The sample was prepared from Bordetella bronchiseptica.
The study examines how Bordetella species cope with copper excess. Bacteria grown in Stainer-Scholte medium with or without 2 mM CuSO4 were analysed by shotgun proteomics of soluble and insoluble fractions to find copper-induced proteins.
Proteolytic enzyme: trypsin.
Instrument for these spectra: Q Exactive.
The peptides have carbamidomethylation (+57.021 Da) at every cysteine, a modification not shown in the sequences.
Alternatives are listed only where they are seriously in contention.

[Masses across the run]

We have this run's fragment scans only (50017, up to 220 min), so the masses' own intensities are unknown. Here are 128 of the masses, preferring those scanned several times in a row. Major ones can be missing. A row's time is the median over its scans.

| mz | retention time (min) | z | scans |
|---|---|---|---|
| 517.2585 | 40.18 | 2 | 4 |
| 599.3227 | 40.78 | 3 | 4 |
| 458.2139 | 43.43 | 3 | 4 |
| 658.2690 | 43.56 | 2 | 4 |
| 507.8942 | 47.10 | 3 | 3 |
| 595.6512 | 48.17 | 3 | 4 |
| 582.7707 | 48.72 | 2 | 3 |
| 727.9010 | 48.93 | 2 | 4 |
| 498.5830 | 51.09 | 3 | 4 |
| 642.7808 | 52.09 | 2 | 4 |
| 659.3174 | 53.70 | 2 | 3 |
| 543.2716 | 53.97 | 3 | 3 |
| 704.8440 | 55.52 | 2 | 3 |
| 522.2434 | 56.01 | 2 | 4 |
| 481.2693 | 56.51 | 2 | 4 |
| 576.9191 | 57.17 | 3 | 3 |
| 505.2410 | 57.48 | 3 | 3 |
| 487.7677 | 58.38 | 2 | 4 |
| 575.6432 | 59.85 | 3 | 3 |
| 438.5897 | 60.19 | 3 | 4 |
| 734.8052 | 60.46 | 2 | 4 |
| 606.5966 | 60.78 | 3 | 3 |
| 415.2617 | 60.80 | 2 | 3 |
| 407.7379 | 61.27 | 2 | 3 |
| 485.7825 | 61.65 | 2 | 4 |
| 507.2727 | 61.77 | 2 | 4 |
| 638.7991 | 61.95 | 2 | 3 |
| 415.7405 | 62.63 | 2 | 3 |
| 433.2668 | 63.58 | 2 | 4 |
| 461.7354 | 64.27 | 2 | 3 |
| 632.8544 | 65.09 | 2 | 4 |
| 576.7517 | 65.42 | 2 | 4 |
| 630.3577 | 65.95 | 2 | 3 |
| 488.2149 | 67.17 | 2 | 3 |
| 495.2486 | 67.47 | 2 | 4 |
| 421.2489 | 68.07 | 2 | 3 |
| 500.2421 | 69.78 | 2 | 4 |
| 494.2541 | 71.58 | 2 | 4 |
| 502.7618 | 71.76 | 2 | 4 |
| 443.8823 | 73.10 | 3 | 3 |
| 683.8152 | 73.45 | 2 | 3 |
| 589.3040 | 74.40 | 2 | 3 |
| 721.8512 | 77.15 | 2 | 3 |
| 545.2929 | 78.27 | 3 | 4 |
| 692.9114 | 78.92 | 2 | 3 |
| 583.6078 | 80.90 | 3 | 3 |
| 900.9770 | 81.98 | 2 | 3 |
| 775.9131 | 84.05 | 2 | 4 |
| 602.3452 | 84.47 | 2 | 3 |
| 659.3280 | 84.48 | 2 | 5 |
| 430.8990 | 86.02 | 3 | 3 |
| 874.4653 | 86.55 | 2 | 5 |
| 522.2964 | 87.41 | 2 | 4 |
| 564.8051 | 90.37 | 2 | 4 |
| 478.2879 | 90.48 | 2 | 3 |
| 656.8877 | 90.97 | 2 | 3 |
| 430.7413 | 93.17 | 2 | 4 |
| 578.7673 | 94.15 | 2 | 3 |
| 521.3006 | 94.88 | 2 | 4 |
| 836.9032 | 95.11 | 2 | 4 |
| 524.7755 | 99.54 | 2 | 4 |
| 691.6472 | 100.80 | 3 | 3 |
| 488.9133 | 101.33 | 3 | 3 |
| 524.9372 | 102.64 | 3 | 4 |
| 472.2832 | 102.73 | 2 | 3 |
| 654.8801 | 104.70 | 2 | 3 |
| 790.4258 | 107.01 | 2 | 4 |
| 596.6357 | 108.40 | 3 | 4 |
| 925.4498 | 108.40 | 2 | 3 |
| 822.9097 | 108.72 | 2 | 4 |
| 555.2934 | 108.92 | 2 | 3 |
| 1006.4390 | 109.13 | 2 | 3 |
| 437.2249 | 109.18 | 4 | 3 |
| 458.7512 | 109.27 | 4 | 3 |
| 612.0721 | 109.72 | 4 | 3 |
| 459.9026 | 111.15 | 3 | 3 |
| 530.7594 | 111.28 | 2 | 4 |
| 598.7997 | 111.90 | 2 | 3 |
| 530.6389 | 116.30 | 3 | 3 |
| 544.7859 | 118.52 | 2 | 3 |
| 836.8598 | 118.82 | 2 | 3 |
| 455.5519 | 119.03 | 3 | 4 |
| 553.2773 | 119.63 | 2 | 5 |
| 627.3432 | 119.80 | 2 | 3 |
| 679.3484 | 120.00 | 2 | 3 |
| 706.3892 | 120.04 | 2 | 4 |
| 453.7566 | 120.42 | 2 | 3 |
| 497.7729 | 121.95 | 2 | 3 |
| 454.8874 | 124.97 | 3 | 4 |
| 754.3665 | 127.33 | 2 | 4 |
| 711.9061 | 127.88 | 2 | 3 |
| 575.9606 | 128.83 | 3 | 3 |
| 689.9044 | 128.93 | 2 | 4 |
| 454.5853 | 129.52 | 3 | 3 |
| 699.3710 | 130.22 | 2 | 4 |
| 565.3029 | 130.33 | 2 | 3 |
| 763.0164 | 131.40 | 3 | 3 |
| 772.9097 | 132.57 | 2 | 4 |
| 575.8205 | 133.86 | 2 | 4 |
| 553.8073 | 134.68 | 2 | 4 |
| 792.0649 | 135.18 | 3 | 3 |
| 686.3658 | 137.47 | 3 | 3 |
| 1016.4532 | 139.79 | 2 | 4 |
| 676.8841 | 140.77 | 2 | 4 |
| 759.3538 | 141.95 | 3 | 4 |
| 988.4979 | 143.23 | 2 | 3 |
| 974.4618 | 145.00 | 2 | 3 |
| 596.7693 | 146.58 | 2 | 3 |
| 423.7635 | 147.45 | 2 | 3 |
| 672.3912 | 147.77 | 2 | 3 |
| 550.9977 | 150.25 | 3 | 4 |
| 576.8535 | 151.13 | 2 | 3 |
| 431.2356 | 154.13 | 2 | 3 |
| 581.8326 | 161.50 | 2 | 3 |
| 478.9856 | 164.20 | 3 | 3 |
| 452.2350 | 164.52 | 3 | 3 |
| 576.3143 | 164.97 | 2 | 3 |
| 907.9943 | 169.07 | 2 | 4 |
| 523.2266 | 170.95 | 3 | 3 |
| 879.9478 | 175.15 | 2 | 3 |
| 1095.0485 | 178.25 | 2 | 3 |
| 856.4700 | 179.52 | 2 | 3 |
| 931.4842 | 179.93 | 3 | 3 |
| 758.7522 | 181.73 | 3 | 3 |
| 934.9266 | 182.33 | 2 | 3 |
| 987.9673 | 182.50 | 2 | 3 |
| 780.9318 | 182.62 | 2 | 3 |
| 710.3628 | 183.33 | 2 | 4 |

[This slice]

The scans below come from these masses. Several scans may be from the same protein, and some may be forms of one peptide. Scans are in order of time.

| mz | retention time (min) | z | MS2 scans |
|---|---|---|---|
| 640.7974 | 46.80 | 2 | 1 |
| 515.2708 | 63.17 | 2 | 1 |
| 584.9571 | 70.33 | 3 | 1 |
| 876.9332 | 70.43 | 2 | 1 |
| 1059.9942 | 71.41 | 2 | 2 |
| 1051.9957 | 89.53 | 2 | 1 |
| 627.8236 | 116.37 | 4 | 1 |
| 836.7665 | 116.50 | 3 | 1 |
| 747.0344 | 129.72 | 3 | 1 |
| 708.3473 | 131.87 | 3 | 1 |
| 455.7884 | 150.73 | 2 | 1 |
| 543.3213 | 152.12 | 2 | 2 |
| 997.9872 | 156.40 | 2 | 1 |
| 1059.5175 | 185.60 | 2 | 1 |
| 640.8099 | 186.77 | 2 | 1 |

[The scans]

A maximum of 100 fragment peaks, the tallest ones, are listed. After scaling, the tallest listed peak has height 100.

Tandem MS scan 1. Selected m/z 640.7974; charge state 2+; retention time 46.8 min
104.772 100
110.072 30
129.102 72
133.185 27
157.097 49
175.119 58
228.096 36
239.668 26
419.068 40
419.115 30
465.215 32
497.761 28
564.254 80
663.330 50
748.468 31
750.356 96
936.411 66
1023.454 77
Peptide call: VGTSGESVSAACR (almost certain)
Interpreted peaks: 129.102 is a2, 157.097 is b2, 175.119 is y1, 564.254 is y5, 663.330 is y6, 750.356 is y7, 936.411 is y9, 1023.454 is y10

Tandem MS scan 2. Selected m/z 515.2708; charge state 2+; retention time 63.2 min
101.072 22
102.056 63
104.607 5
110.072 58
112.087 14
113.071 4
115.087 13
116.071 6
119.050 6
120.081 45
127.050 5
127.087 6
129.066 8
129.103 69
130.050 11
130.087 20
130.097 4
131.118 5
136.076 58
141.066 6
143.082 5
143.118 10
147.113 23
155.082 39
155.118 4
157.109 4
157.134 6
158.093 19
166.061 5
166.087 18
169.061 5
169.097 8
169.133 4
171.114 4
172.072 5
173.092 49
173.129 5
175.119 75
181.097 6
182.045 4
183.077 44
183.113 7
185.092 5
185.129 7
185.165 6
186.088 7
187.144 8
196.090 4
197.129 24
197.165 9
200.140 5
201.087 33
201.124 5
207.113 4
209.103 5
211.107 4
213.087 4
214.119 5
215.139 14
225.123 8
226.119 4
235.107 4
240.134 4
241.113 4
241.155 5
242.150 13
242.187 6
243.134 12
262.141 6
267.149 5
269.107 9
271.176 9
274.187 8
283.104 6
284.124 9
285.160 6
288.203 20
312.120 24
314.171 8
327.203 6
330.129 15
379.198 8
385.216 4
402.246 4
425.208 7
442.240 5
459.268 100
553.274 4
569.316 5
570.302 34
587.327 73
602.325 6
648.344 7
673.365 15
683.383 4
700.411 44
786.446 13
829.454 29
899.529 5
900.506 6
Peptide call: EAELQGNLR (almost certain)
Interpreted peaks: 101.072 is imm. Q, 102.056 is a1, 112.087 is imm. R-17, 157.109 is y1-18, 158.093 is y1-17, 172.072 is GN internal, 173.092 is a2, 175.119 is y1, 183.077 is b2-18, 186.088 is QG internal, 201.087 is b2, 215.139 is EL-28 internal, 225.123 is EL-18 internal, 242.150 is LQ internal, 243.134 is EL internal, 271.176 is y2-17, 288.203 is y2, 312.120 is b3-18, 314.171 is AEL internal, 330.129 is b3, 385.216 is y3-17, 402.246 is y3, 425.208 is b4-18, 442.240 is y4-17, 459.268 is y4, 570.302 is y5-17, 587.327 is y5, 683.383 is y6-17, 700.411 is y6, 829.454 is y7
Probable co-eluting peptide: KLIAGGAELR (2+), giving 242.187 is b2, 602.325 is y6, 673.365 is y7, 786.446 is y8, 899.529 is y9

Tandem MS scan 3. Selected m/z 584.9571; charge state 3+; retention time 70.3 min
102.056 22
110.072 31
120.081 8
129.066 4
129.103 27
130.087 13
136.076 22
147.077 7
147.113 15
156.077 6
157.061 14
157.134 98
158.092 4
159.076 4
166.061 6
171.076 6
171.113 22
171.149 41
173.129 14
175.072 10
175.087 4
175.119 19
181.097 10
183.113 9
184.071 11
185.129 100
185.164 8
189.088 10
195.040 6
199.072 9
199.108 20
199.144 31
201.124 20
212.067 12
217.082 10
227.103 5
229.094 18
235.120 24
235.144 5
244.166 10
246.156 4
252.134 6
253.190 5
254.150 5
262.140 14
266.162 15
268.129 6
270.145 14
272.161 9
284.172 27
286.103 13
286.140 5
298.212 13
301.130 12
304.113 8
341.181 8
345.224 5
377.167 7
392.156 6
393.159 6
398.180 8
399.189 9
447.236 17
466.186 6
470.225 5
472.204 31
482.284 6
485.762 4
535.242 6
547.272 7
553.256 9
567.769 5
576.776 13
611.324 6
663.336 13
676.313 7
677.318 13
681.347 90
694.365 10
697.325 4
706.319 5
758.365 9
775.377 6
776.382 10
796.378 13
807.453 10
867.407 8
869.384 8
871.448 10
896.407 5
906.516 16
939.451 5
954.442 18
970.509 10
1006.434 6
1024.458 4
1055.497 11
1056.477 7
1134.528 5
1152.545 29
Peptide call: IALSSEPTSADPHYHK (almost certain)
Interpreted peaks: 102.056 is imm. E, 110.072 is imm. H, 129.103 is y1-18, 130.087 is y1-17, 136.076 is imm. Y, 147.113 is y1, 157.134 is a2, 185.129 is b2, 254.150 is ALS-18 internal, 266.162 is y2-18, 268.129 is PTS-18 internal, 272.161 is ALS internal, 284.172 is y2, 286.103 is SSE-18 internal, 286.140 is PTS internal, 298.212 is b3, 304.113 is SSE internal, 341.181 is y5^2, 398.180 is PHY internal, 447.236 is y3, 472.204 is PTSAD internal, 535.242 is PHYH internal, 567.769 is y10-18^2, 576.776 is y10^2, 681.347 is y5, 796.378 is y6, 867.407 is y7, 954.442 is y8, 1055.497 is y9, 1134.528 is y10-18, 1152.545 is y10
Probable co-eluting peptide: NNYVEAVDDK (2+), giving 229.094 is b2, 262.140 is y2, 377.167 is y3, 392.156 is b3, 547.272 is y5, 676.313 is y6

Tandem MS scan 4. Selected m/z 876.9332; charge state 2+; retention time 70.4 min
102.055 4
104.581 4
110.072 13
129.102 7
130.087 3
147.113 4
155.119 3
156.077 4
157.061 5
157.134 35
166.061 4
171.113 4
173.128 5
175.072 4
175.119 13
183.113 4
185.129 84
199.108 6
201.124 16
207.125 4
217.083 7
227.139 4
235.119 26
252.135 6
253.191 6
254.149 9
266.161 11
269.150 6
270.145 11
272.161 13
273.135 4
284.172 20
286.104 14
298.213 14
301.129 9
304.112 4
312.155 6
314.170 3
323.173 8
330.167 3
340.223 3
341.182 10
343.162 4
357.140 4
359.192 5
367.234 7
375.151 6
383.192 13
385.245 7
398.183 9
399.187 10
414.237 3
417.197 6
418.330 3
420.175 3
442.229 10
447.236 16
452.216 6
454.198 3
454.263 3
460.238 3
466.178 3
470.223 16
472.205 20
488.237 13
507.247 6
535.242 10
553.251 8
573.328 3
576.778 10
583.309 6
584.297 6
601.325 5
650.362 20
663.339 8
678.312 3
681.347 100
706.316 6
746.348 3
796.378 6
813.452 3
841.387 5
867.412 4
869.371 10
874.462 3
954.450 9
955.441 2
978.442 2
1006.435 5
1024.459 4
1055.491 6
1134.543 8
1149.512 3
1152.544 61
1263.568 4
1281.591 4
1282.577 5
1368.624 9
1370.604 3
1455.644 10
The same neutral mass as scan 3, in a different charge state and at about the same time. The peaks in common include that scan's y3, y5, y6, y7, y8, y9, y10 and y10^2.
Peptide call: IALSSEPTSADPHYHK (almost certain)
Interpreted peaks: 102.055 is imm. E, 110.072 is imm. H, 129.102 is y1-18, 130.087 is y1-17, 147.113 is y1, 157.061 is SS-18 internal, 157.134 is a2, 171.113 is PT-28 internal, 173.128 is LS-28 internal, 175.072 is SS internal, 183.113 is LS-18 internal, 185.129 is b2, 199.108 is PT internal, 201.124 is LS internal, 207.125 is PH-28 internal, 217.083 is SE internal, 235.119 is PH internal, 254.149 is ALS-18 internal, 266.161 is y2-18, 272.161 is ALS internal, 273.135 is HY-28 internal, 284.172 is y2, 286.104 is SSE-18 internal, 298.213 is b3, 301.129 is HY internal, 304.112 is SSE internal, 359.192 is ALSS internal, 367.234 is b4-18, 375.151 is TSAD internal, 385.245 is b4, 398.183 is PHY internal, 417.197 is LSSE internal, 447.236 is y3, 454.263 is b5-18, 472.205 is PTSAD internal, 535.242 is PHYH internal, 573.328 is a6, 576.778 is y10^2, 583.309 is b6-18, 584.297 is y4, 601.325 is b6, 681.347 is y5, 796.378 is y6, 867.412 is y7, 954.450 is y8, 1055.491 is y9, 1134.543 is y10-18, 1152.544 is y10, 1263.568 is y11-18, 1281.591 is y11, 1368.624 is y12, 1455.644 is y13

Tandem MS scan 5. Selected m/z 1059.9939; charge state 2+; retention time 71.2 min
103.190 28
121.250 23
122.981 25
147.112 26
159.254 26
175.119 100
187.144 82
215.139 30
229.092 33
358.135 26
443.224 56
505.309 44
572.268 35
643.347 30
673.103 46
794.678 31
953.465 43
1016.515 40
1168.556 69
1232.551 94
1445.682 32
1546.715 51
Peptide call: TLNNETNVSQSYM(ox)DTTKR with an M+1 precursor (highly likely)
Interpreted peaks: 175.119 is y1, 187.144 is a2, 215.139 is b2, 229.092 is NN internal, 358.135 is NNE internal, 443.224 is b4, 505.309 is y4, 572.268 is b5, 953.465 is y8-64, 1168.556 is y10-64, 1232.551 is y10, 1546.715 is y13

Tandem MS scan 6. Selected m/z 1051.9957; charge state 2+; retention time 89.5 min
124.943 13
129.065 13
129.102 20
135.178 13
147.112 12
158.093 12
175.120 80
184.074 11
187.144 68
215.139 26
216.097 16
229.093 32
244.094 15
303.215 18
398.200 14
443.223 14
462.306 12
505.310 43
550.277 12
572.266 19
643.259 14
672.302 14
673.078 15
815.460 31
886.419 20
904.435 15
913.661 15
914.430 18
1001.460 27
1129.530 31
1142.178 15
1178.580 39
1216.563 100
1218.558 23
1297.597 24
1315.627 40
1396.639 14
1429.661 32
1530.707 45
Peptide call: TLNNETNVSQSYMDTTKR with an M+1 precursor (almost certain)
Interpreted peaks: 158.093 is y1-17, 175.120 is y1, 187.144 is a2, 215.139 is b2, 216.097 is TN internal, 229.093 is NN internal, 244.094 is NE internal, 303.215 is y2, 443.223 is b4, 505.310 is y4, 572.266 is b5, 886.419 is b8, 914.430 is y7, 1001.460 is y8, 1129.530 is y9, 1216.563 is y10, 1297.597 is y11-18, 1315.627 is y11, 1429.661 is y12, 1530.707 is y13

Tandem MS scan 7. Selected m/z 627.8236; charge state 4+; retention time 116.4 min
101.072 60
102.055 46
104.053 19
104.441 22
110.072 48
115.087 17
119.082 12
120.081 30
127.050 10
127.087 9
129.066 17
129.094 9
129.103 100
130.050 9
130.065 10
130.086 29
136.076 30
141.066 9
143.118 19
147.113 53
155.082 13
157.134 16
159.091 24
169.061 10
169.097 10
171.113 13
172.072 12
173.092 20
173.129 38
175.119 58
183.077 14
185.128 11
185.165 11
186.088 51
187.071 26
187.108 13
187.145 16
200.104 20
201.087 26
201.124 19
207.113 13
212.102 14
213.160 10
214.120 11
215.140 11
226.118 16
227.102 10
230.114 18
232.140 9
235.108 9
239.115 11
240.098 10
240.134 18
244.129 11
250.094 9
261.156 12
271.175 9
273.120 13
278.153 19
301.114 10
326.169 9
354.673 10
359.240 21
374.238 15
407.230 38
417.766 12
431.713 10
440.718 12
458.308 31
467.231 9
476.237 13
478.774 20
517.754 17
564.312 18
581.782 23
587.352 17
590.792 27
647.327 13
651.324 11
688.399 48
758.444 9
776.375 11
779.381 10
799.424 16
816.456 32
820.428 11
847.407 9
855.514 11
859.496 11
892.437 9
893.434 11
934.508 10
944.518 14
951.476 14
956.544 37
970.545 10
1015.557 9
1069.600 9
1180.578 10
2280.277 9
Peptide call: LREHDGATATQLAEAQQTEVALR (almost certain)
Interpreted peaks: 101.072 is imm. Q, 102.055 is imm. E, 110.072 is imm. H, 127.087 is b2-17^2, 175.119 is y1, 212.102 is GAT-18 internal, 226.118 is ATA-18 internal, 230.114 is GAT internal, 244.129 is ATA internal, 271.175 is y2-17, 326.169 is b5^2, 354.673 is b6^2, 359.240 is y3, 431.713 is b8-18^2, 440.718 is b8^2, 458.308 is y4, 467.231 is b9-18^2, 476.237 is b9^2, 517.754 is b10-18^2, 581.782 is b11-18^2, 587.352 is y5, 590.792 is b11^2, 647.327 is b12^2, 651.324 is b5, 688.399 is y6, 779.381 is b7, 799.424 is y7-17, 816.456 is y7, 944.518 is y8, 951.476 is b9, 1015.557 is y9, 1180.578 is b11

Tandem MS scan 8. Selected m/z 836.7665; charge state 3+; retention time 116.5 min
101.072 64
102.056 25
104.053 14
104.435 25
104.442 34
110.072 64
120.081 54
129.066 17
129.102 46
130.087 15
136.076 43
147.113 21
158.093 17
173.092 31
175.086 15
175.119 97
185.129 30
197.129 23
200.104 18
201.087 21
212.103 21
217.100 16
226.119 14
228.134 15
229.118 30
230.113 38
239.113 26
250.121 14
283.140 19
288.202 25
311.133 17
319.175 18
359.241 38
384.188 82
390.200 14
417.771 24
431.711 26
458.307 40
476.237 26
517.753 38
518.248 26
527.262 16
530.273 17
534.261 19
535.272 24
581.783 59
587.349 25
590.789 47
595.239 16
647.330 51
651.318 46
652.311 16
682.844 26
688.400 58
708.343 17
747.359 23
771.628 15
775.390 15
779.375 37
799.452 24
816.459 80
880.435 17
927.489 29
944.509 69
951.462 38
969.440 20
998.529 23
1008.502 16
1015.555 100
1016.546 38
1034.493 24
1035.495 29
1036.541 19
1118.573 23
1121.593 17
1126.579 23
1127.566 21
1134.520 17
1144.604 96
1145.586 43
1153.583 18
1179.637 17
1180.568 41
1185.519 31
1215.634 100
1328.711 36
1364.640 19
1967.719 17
Same neutral mass as scan 7, at another charge and at about the same time. Recurring here: that scan's y1, y3, y4, y5, y6, y7, y8 and y9.
Peptide call: LREHDGATATQLAEAQQTEVALR (almost certain)
Interpreted peaks: 101.072 is imm. Q, 102.056 is imm. E, 110.072 is imm. H, 129.066 is GA internal, 158.093 is y1-17, 173.092 is AT internal, 175.119 is y1, 185.129 is LA internal, 200.104 is AQ internal, 201.087 is AE internal, 212.103 is TQ-18 internal, 229.118 is EV internal, 230.113 is TQ internal, 288.202 is y2, 359.241 is y3, 390.200 is b7^2, 431.711 is b8-18^2, 458.307 is y4, 476.237 is b9^2, 517.753 is b10-18^2, 518.248 is b10-17^2, 581.783 is b11-18^2, 587.349 is y5, 590.789 is b11^2, 647.330 is b12^2, 651.318 is b5, 682.844 is b13^2, 688.400 is y6, 708.343 is b6, 747.359 is b14^2, 779.375 is b7, 816.459 is y7, 880.435 is b8, 927.489 is y8-17, 944.509 is y8, 951.462 is b9, 998.529 is y9-17, 1015.555 is y9, 1034.493 is b10-18, 1035.495 is b10-17, 1126.579 is y10-18, 1127.566 is y10-17, 1144.604 is y10, 1180.568 is b11, 1215.634 is y11, 1328.711 is y12

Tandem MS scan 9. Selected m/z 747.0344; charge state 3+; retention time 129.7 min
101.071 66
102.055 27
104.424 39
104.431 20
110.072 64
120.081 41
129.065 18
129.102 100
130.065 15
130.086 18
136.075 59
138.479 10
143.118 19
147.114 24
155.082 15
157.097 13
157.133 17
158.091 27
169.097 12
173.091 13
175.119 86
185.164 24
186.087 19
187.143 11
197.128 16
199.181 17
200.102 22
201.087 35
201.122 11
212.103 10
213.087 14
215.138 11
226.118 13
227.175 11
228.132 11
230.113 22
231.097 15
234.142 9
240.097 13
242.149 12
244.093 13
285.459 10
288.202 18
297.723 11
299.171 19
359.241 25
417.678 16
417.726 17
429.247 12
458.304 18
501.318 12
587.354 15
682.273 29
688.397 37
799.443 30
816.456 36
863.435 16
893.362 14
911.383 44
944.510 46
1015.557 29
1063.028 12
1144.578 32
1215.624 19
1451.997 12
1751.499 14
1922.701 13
Against scan 7, the neutral mass is about 269.18 Da lighter. The peaks in common include that scan's y1, y3, y4, y5, y6, y7, y8 and y9. Shifted by that mass: scan 7's b11 to 911.383 (b9 here).
Peptide call: EHDGATATQLAEAQQTEVALR (almost certain)
Interpreted peaks: 101.071 is imm. Q, 102.055 is a1, 110.072 is imm. H, 158.091 is y1-17, 175.119 is y1, 212.103 is GAT-18 internal, 230.113 is GAT internal, 244.093 is DGA internal, 288.202 is y2, 359.241 is y3, 458.304 is y4, 587.354 is y5, 682.273 is b7, 688.397 is y6, 799.443 is y7-17, 816.456 is y7, 893.362 is b9-18, 911.383 is b9, 944.510 is y8, 1015.557 is y9, 1144.578 is y10, 1215.624 is y11

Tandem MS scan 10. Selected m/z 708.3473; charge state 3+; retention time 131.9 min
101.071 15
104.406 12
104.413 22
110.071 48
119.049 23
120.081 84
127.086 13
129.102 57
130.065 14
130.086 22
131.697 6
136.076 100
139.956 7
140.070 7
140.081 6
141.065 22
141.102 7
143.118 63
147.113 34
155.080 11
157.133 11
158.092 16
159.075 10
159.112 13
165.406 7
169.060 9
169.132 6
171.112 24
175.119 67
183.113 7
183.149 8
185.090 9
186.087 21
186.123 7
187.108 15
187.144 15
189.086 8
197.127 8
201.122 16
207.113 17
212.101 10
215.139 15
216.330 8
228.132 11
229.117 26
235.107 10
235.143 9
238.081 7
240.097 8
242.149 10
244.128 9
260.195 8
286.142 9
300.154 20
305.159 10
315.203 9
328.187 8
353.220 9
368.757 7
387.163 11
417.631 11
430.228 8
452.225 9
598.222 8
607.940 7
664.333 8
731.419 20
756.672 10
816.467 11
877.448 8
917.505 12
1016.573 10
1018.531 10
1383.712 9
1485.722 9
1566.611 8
Peptide call: unidentified

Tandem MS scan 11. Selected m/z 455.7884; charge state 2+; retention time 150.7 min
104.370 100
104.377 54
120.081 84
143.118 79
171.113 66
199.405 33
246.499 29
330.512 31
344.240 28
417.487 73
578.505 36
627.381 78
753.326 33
Peptide call: AVLPELIR (highly likely)
Interpreted peaks: 143.118 is a2, 171.113 is b2, 627.381 is y5

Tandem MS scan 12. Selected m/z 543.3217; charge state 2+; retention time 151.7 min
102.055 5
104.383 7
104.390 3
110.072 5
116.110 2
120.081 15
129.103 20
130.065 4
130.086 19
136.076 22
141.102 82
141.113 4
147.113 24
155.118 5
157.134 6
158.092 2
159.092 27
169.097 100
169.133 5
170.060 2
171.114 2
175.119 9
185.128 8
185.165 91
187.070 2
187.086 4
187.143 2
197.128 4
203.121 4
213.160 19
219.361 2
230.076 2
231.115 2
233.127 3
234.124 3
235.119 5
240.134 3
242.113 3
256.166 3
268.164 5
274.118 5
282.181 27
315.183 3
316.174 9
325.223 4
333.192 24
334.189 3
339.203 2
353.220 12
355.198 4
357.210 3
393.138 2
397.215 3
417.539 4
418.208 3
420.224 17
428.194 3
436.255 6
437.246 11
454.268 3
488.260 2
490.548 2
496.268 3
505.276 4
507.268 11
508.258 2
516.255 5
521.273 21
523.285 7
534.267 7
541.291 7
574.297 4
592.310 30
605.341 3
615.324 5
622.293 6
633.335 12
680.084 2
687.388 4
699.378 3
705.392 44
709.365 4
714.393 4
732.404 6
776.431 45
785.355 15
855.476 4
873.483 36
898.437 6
Peptide call: LVPALATSWK (almost certain)
Interpreted peaks: 129.103 is y1-18, 130.086 is y1-17, 141.102 is PA-28 internal, 147.113 is y1, 157.134 is AL-28 internal, 159.092 is imm. W, 169.097 is PA internal, 169.133 is VP-28 internal, 185.128 is AL internal, 185.165 is a2, 197.128 is VP internal, 213.160 is b2, 256.166 is ALA internal, 268.164 is VPA internal, 274.118 is SW internal, 282.181 is PAL internal, 315.183 is y2-18, 333.192 is y2, 353.220 is PALA internal, 357.210 is ALAT internal, 420.224 is y3, 437.246 is y8^2, 454.268 is PALAT internal, 521.273 is y4, 574.297 is y5-18, 592.310 is y5, 687.388 is y6-18, 705.392 is y6, 776.431 is y7, 855.476 is y8-18, 873.483 is y8
Probable co-eluting peptide: HPVAEVVIYDNFAR (3+), giving 175.119 is y1, 235.119 is b2, 334.189 is b3, 507.268 is y4, 534.267 is b5, 622.293 is y5, 633.335 is b6, 732.404 is b7, 785.355 is y6, 898.437 is y7

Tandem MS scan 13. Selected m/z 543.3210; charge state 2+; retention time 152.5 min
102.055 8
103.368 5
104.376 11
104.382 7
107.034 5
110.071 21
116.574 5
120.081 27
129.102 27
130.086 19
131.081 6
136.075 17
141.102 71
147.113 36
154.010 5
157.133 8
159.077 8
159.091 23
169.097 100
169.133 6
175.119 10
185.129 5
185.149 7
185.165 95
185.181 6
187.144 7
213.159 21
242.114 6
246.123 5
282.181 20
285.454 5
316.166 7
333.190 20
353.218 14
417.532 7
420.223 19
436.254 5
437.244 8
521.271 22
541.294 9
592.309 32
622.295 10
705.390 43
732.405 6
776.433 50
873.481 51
Same precursor as scan 12. Recurring here: that scan's y2, y3, y4, y5, y6, y7, y8 and y8^2.
Peptide call: LVPALATSWK (almost certain)
Interpreted peaks: 129.102 is y1-18, 130.086 is y1-17, 141.102 is PA-28 internal, 147.113 is y1, 157.133 is AL-28 internal, 159.091 is imm. W, 169.097 is PA internal, 185.129 is AL internal, 185.165 is a2, 213.159 is b2, 282.181 is PAL internal, 316.166 is y2-17, 333.190 is y2, 353.218 is PALA internal, 420.223 is y3, 437.244 is y8^2, 521.271 is y4, 541.294 is PALATS internal, 592.309 is y5, 705.390 is y6, 776.433 is y7, 873.481 is y8

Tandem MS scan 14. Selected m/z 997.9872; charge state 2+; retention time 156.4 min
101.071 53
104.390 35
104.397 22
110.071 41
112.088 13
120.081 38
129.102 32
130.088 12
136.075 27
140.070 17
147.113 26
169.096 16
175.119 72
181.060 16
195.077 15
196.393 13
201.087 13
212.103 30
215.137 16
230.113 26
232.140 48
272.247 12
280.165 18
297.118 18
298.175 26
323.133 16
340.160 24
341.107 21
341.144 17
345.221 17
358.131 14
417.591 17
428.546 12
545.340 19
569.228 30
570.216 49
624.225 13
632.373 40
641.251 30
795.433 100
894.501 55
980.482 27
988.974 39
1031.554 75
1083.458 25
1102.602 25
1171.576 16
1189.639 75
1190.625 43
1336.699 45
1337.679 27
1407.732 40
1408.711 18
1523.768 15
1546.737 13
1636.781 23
Peptide call: QTQNDAFSAHVYSSLIGR with an M+1 precursor (almost certain)
Interpreted peaks: 101.071 is a1, 110.071 is imm. H, 112.088 is imm. R-17, 120.081 is imm. F, 136.075 is imm. Y, 175.119 is y1, 212.103 is b2-18, 230.113 is b2, 232.140 is y2, 340.160 is b3-18, 341.144 is b3-17, 345.221 is y3, 545.340 is y5, 569.228 is b5-18, 570.216 is b5-17, 632.373 is y6, 641.251 is b6-17, 795.433 is y7, 894.501 is y8, 988.974 is p-17^2, 1031.554 is y9, 1083.458 is b10-17, 1102.602 is y10, 1189.639 is y11, 1336.699 is y12, 1407.732 is y13, 1636.781 is y15

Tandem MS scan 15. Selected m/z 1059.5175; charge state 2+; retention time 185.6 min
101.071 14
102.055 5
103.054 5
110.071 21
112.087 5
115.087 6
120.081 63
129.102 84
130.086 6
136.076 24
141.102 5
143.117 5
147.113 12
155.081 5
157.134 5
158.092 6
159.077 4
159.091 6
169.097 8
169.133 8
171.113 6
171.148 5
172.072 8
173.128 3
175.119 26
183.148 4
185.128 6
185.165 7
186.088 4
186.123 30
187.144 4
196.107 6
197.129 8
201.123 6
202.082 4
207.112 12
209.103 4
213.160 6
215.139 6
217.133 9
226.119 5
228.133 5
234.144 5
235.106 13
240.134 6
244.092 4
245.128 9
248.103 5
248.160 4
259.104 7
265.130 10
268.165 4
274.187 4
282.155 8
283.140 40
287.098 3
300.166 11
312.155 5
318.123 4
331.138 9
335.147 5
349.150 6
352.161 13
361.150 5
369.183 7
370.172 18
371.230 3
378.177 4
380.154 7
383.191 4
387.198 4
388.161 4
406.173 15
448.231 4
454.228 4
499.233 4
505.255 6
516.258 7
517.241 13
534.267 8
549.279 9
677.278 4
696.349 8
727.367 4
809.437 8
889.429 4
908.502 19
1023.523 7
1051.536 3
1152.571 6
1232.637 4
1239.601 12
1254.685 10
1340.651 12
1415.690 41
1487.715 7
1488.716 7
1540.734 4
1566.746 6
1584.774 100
Peptide call: FSNGKPFTSEDVLFTICR (almost certain)
Interpreted peaks: 102.055 is imm. E, 112.087 is imm. R-17, 120.081 is imm. F, 158.092 is y1-17, 175.119 is y1, 207.112 is a2, 235.106 is b2, 259.104 is SNG internal, 300.166 is NGK internal, 318.123 is y2-17, 331.138 is b3-18, 335.147 is y2, 349.150 is b3, 378.177 is a4, 387.198 is SNGK internal, 388.161 is b4-18, 406.173 is b4, 448.231 is y3, 516.258 is b5-18, 517.241 is b5-17, 534.267 is b5, 549.279 is y4, 677.278 is PFTSED internal, 696.349 is y5, 809.437 is y6, 908.502 is y7, 1023.523 is y8, 1152.571 is y9, 1239.601 is y10, 1340.651 is y11, 1487.715 is y12, 1488.716 is y12 13C, 1566.746 is y13-18, 1584.774 is y13

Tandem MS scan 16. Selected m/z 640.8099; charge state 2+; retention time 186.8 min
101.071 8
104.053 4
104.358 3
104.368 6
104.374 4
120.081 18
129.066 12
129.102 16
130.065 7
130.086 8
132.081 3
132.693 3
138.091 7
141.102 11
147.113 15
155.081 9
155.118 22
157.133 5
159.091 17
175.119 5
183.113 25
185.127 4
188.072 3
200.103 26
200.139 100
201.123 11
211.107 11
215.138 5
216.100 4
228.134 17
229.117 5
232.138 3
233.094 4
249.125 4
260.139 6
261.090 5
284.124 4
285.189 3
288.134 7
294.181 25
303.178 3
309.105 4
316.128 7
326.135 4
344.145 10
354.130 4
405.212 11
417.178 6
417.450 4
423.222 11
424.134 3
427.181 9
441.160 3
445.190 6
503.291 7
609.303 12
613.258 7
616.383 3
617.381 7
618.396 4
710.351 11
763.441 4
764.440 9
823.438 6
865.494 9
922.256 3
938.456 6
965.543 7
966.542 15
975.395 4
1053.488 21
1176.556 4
Peptide call: NLDDLTWEFK (almost certain)
Interpreted peaks: 120.081 is imm. F, 129.102 is y1-18, 130.086 is y1-17, 147.113 is y1, 159.091 is imm. W, 200.139 is a2, 201.123 is LD-28 internal, 211.107 is b2-17, 215.138 is LT internal, 228.134 is b2, 229.117 is LD internal, 260.139 is TW-28 internal, 288.134 is TW internal, 294.181 is y2, 316.128 is WE internal, 326.135 is b3-17, 344.145 is LDD internal, 405.212 is y3-18, 417.178 is TWE internal, 423.222 is y3, 441.160 is b4-17, 445.190 is DDLT internal, 609.303 is y4, 710.351 is y5, 823.438 is y6, 938.456 is y7, 1053.488 is y8

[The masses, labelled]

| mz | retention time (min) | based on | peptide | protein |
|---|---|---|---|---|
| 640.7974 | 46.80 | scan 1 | VGTSGESVSAACR | KR domain protein (A0ABR4R821) |
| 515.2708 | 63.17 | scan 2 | EAELQGNLR | N-acetyltransferase YedL (A0ABR4RI41) |
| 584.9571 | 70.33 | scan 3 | IALSSEPTSADPHYHK | ABC transporter, substrate-binding protein, family 5 (A0ABR4RPY4) |
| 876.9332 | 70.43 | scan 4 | IALSSEPTSADPHYHK | ABC transporter, substrate-binding protein, family 5 (A0ABR4RPY4) |
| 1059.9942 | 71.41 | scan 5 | TLNNETNVSQSYM(ox)DTTKR with an M+1 precursor | ABC transporter, substrate-binding protein, family 5 (A0ABR4RPY4) |
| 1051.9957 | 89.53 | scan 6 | TLNNETNVSQSYMDTTKR with an M+1 precursor | ABC transporter, substrate-binding protein, family 5 (A0ABR4RPY4) |
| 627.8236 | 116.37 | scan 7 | LREHDGATATQLAEAQQTEVALR | N-acetyltransferase YedL (A0ABR4RI41) |
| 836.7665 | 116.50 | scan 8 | LREHDGATATQLAEAQQTEVALR | N-acetyltransferase YedL (A0ABR4RI41) |
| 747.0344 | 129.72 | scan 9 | EHDGATATQLAEAQQTEVALR | N-acetyltransferase YedL (A0ABR4RI41) |
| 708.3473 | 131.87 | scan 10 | unassigned | - |
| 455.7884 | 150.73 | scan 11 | AVLPELIR | KR domain protein (A0ABR4R821) |
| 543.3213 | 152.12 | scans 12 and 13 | LVPALATSWK | ABC transporter, substrate-binding protein, family 5 (A0ABR4RPY4) |
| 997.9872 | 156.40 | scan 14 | QTQNDAFSAHVYSSLIGR with an M+1 precursor | ABC transporter, substrate-binding protein, family 5 (A0ABR4RPY4) |
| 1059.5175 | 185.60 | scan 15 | FSNGKPFTSEDVLFTICR | ABC transporter, substrate-binding protein, family 5 (A0ABR4RPY4) |
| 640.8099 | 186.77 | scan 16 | NLDDLTWEFK | ABC transporter, substrate-binding protein, family 5 (A0ABR4RPY4) |

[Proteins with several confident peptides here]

- Scans 1 and 11: 2 peptides of KR domain protein (L490_0321, A0ABR4R821). These scans cover residues 125-132 and 148-160 of its 255 residues.
- Scans 2, 7, 8 and 9: 3 peptides of N-acetyltransferase YedL (L490_4040, A0ABR4RI41). These scans cover residues 61-83 and 104-112 of its 148 residues.
- Scans 3, 4, 5, 6, 12, 13, 14, 15 and 16: 6 peptides of ABC transporter, substrate-binding protein, family 5 (L490_4417, A0ABR4RPY4). These scans cover residues 30-63, 69-88 and 95-130 of its 542 residues.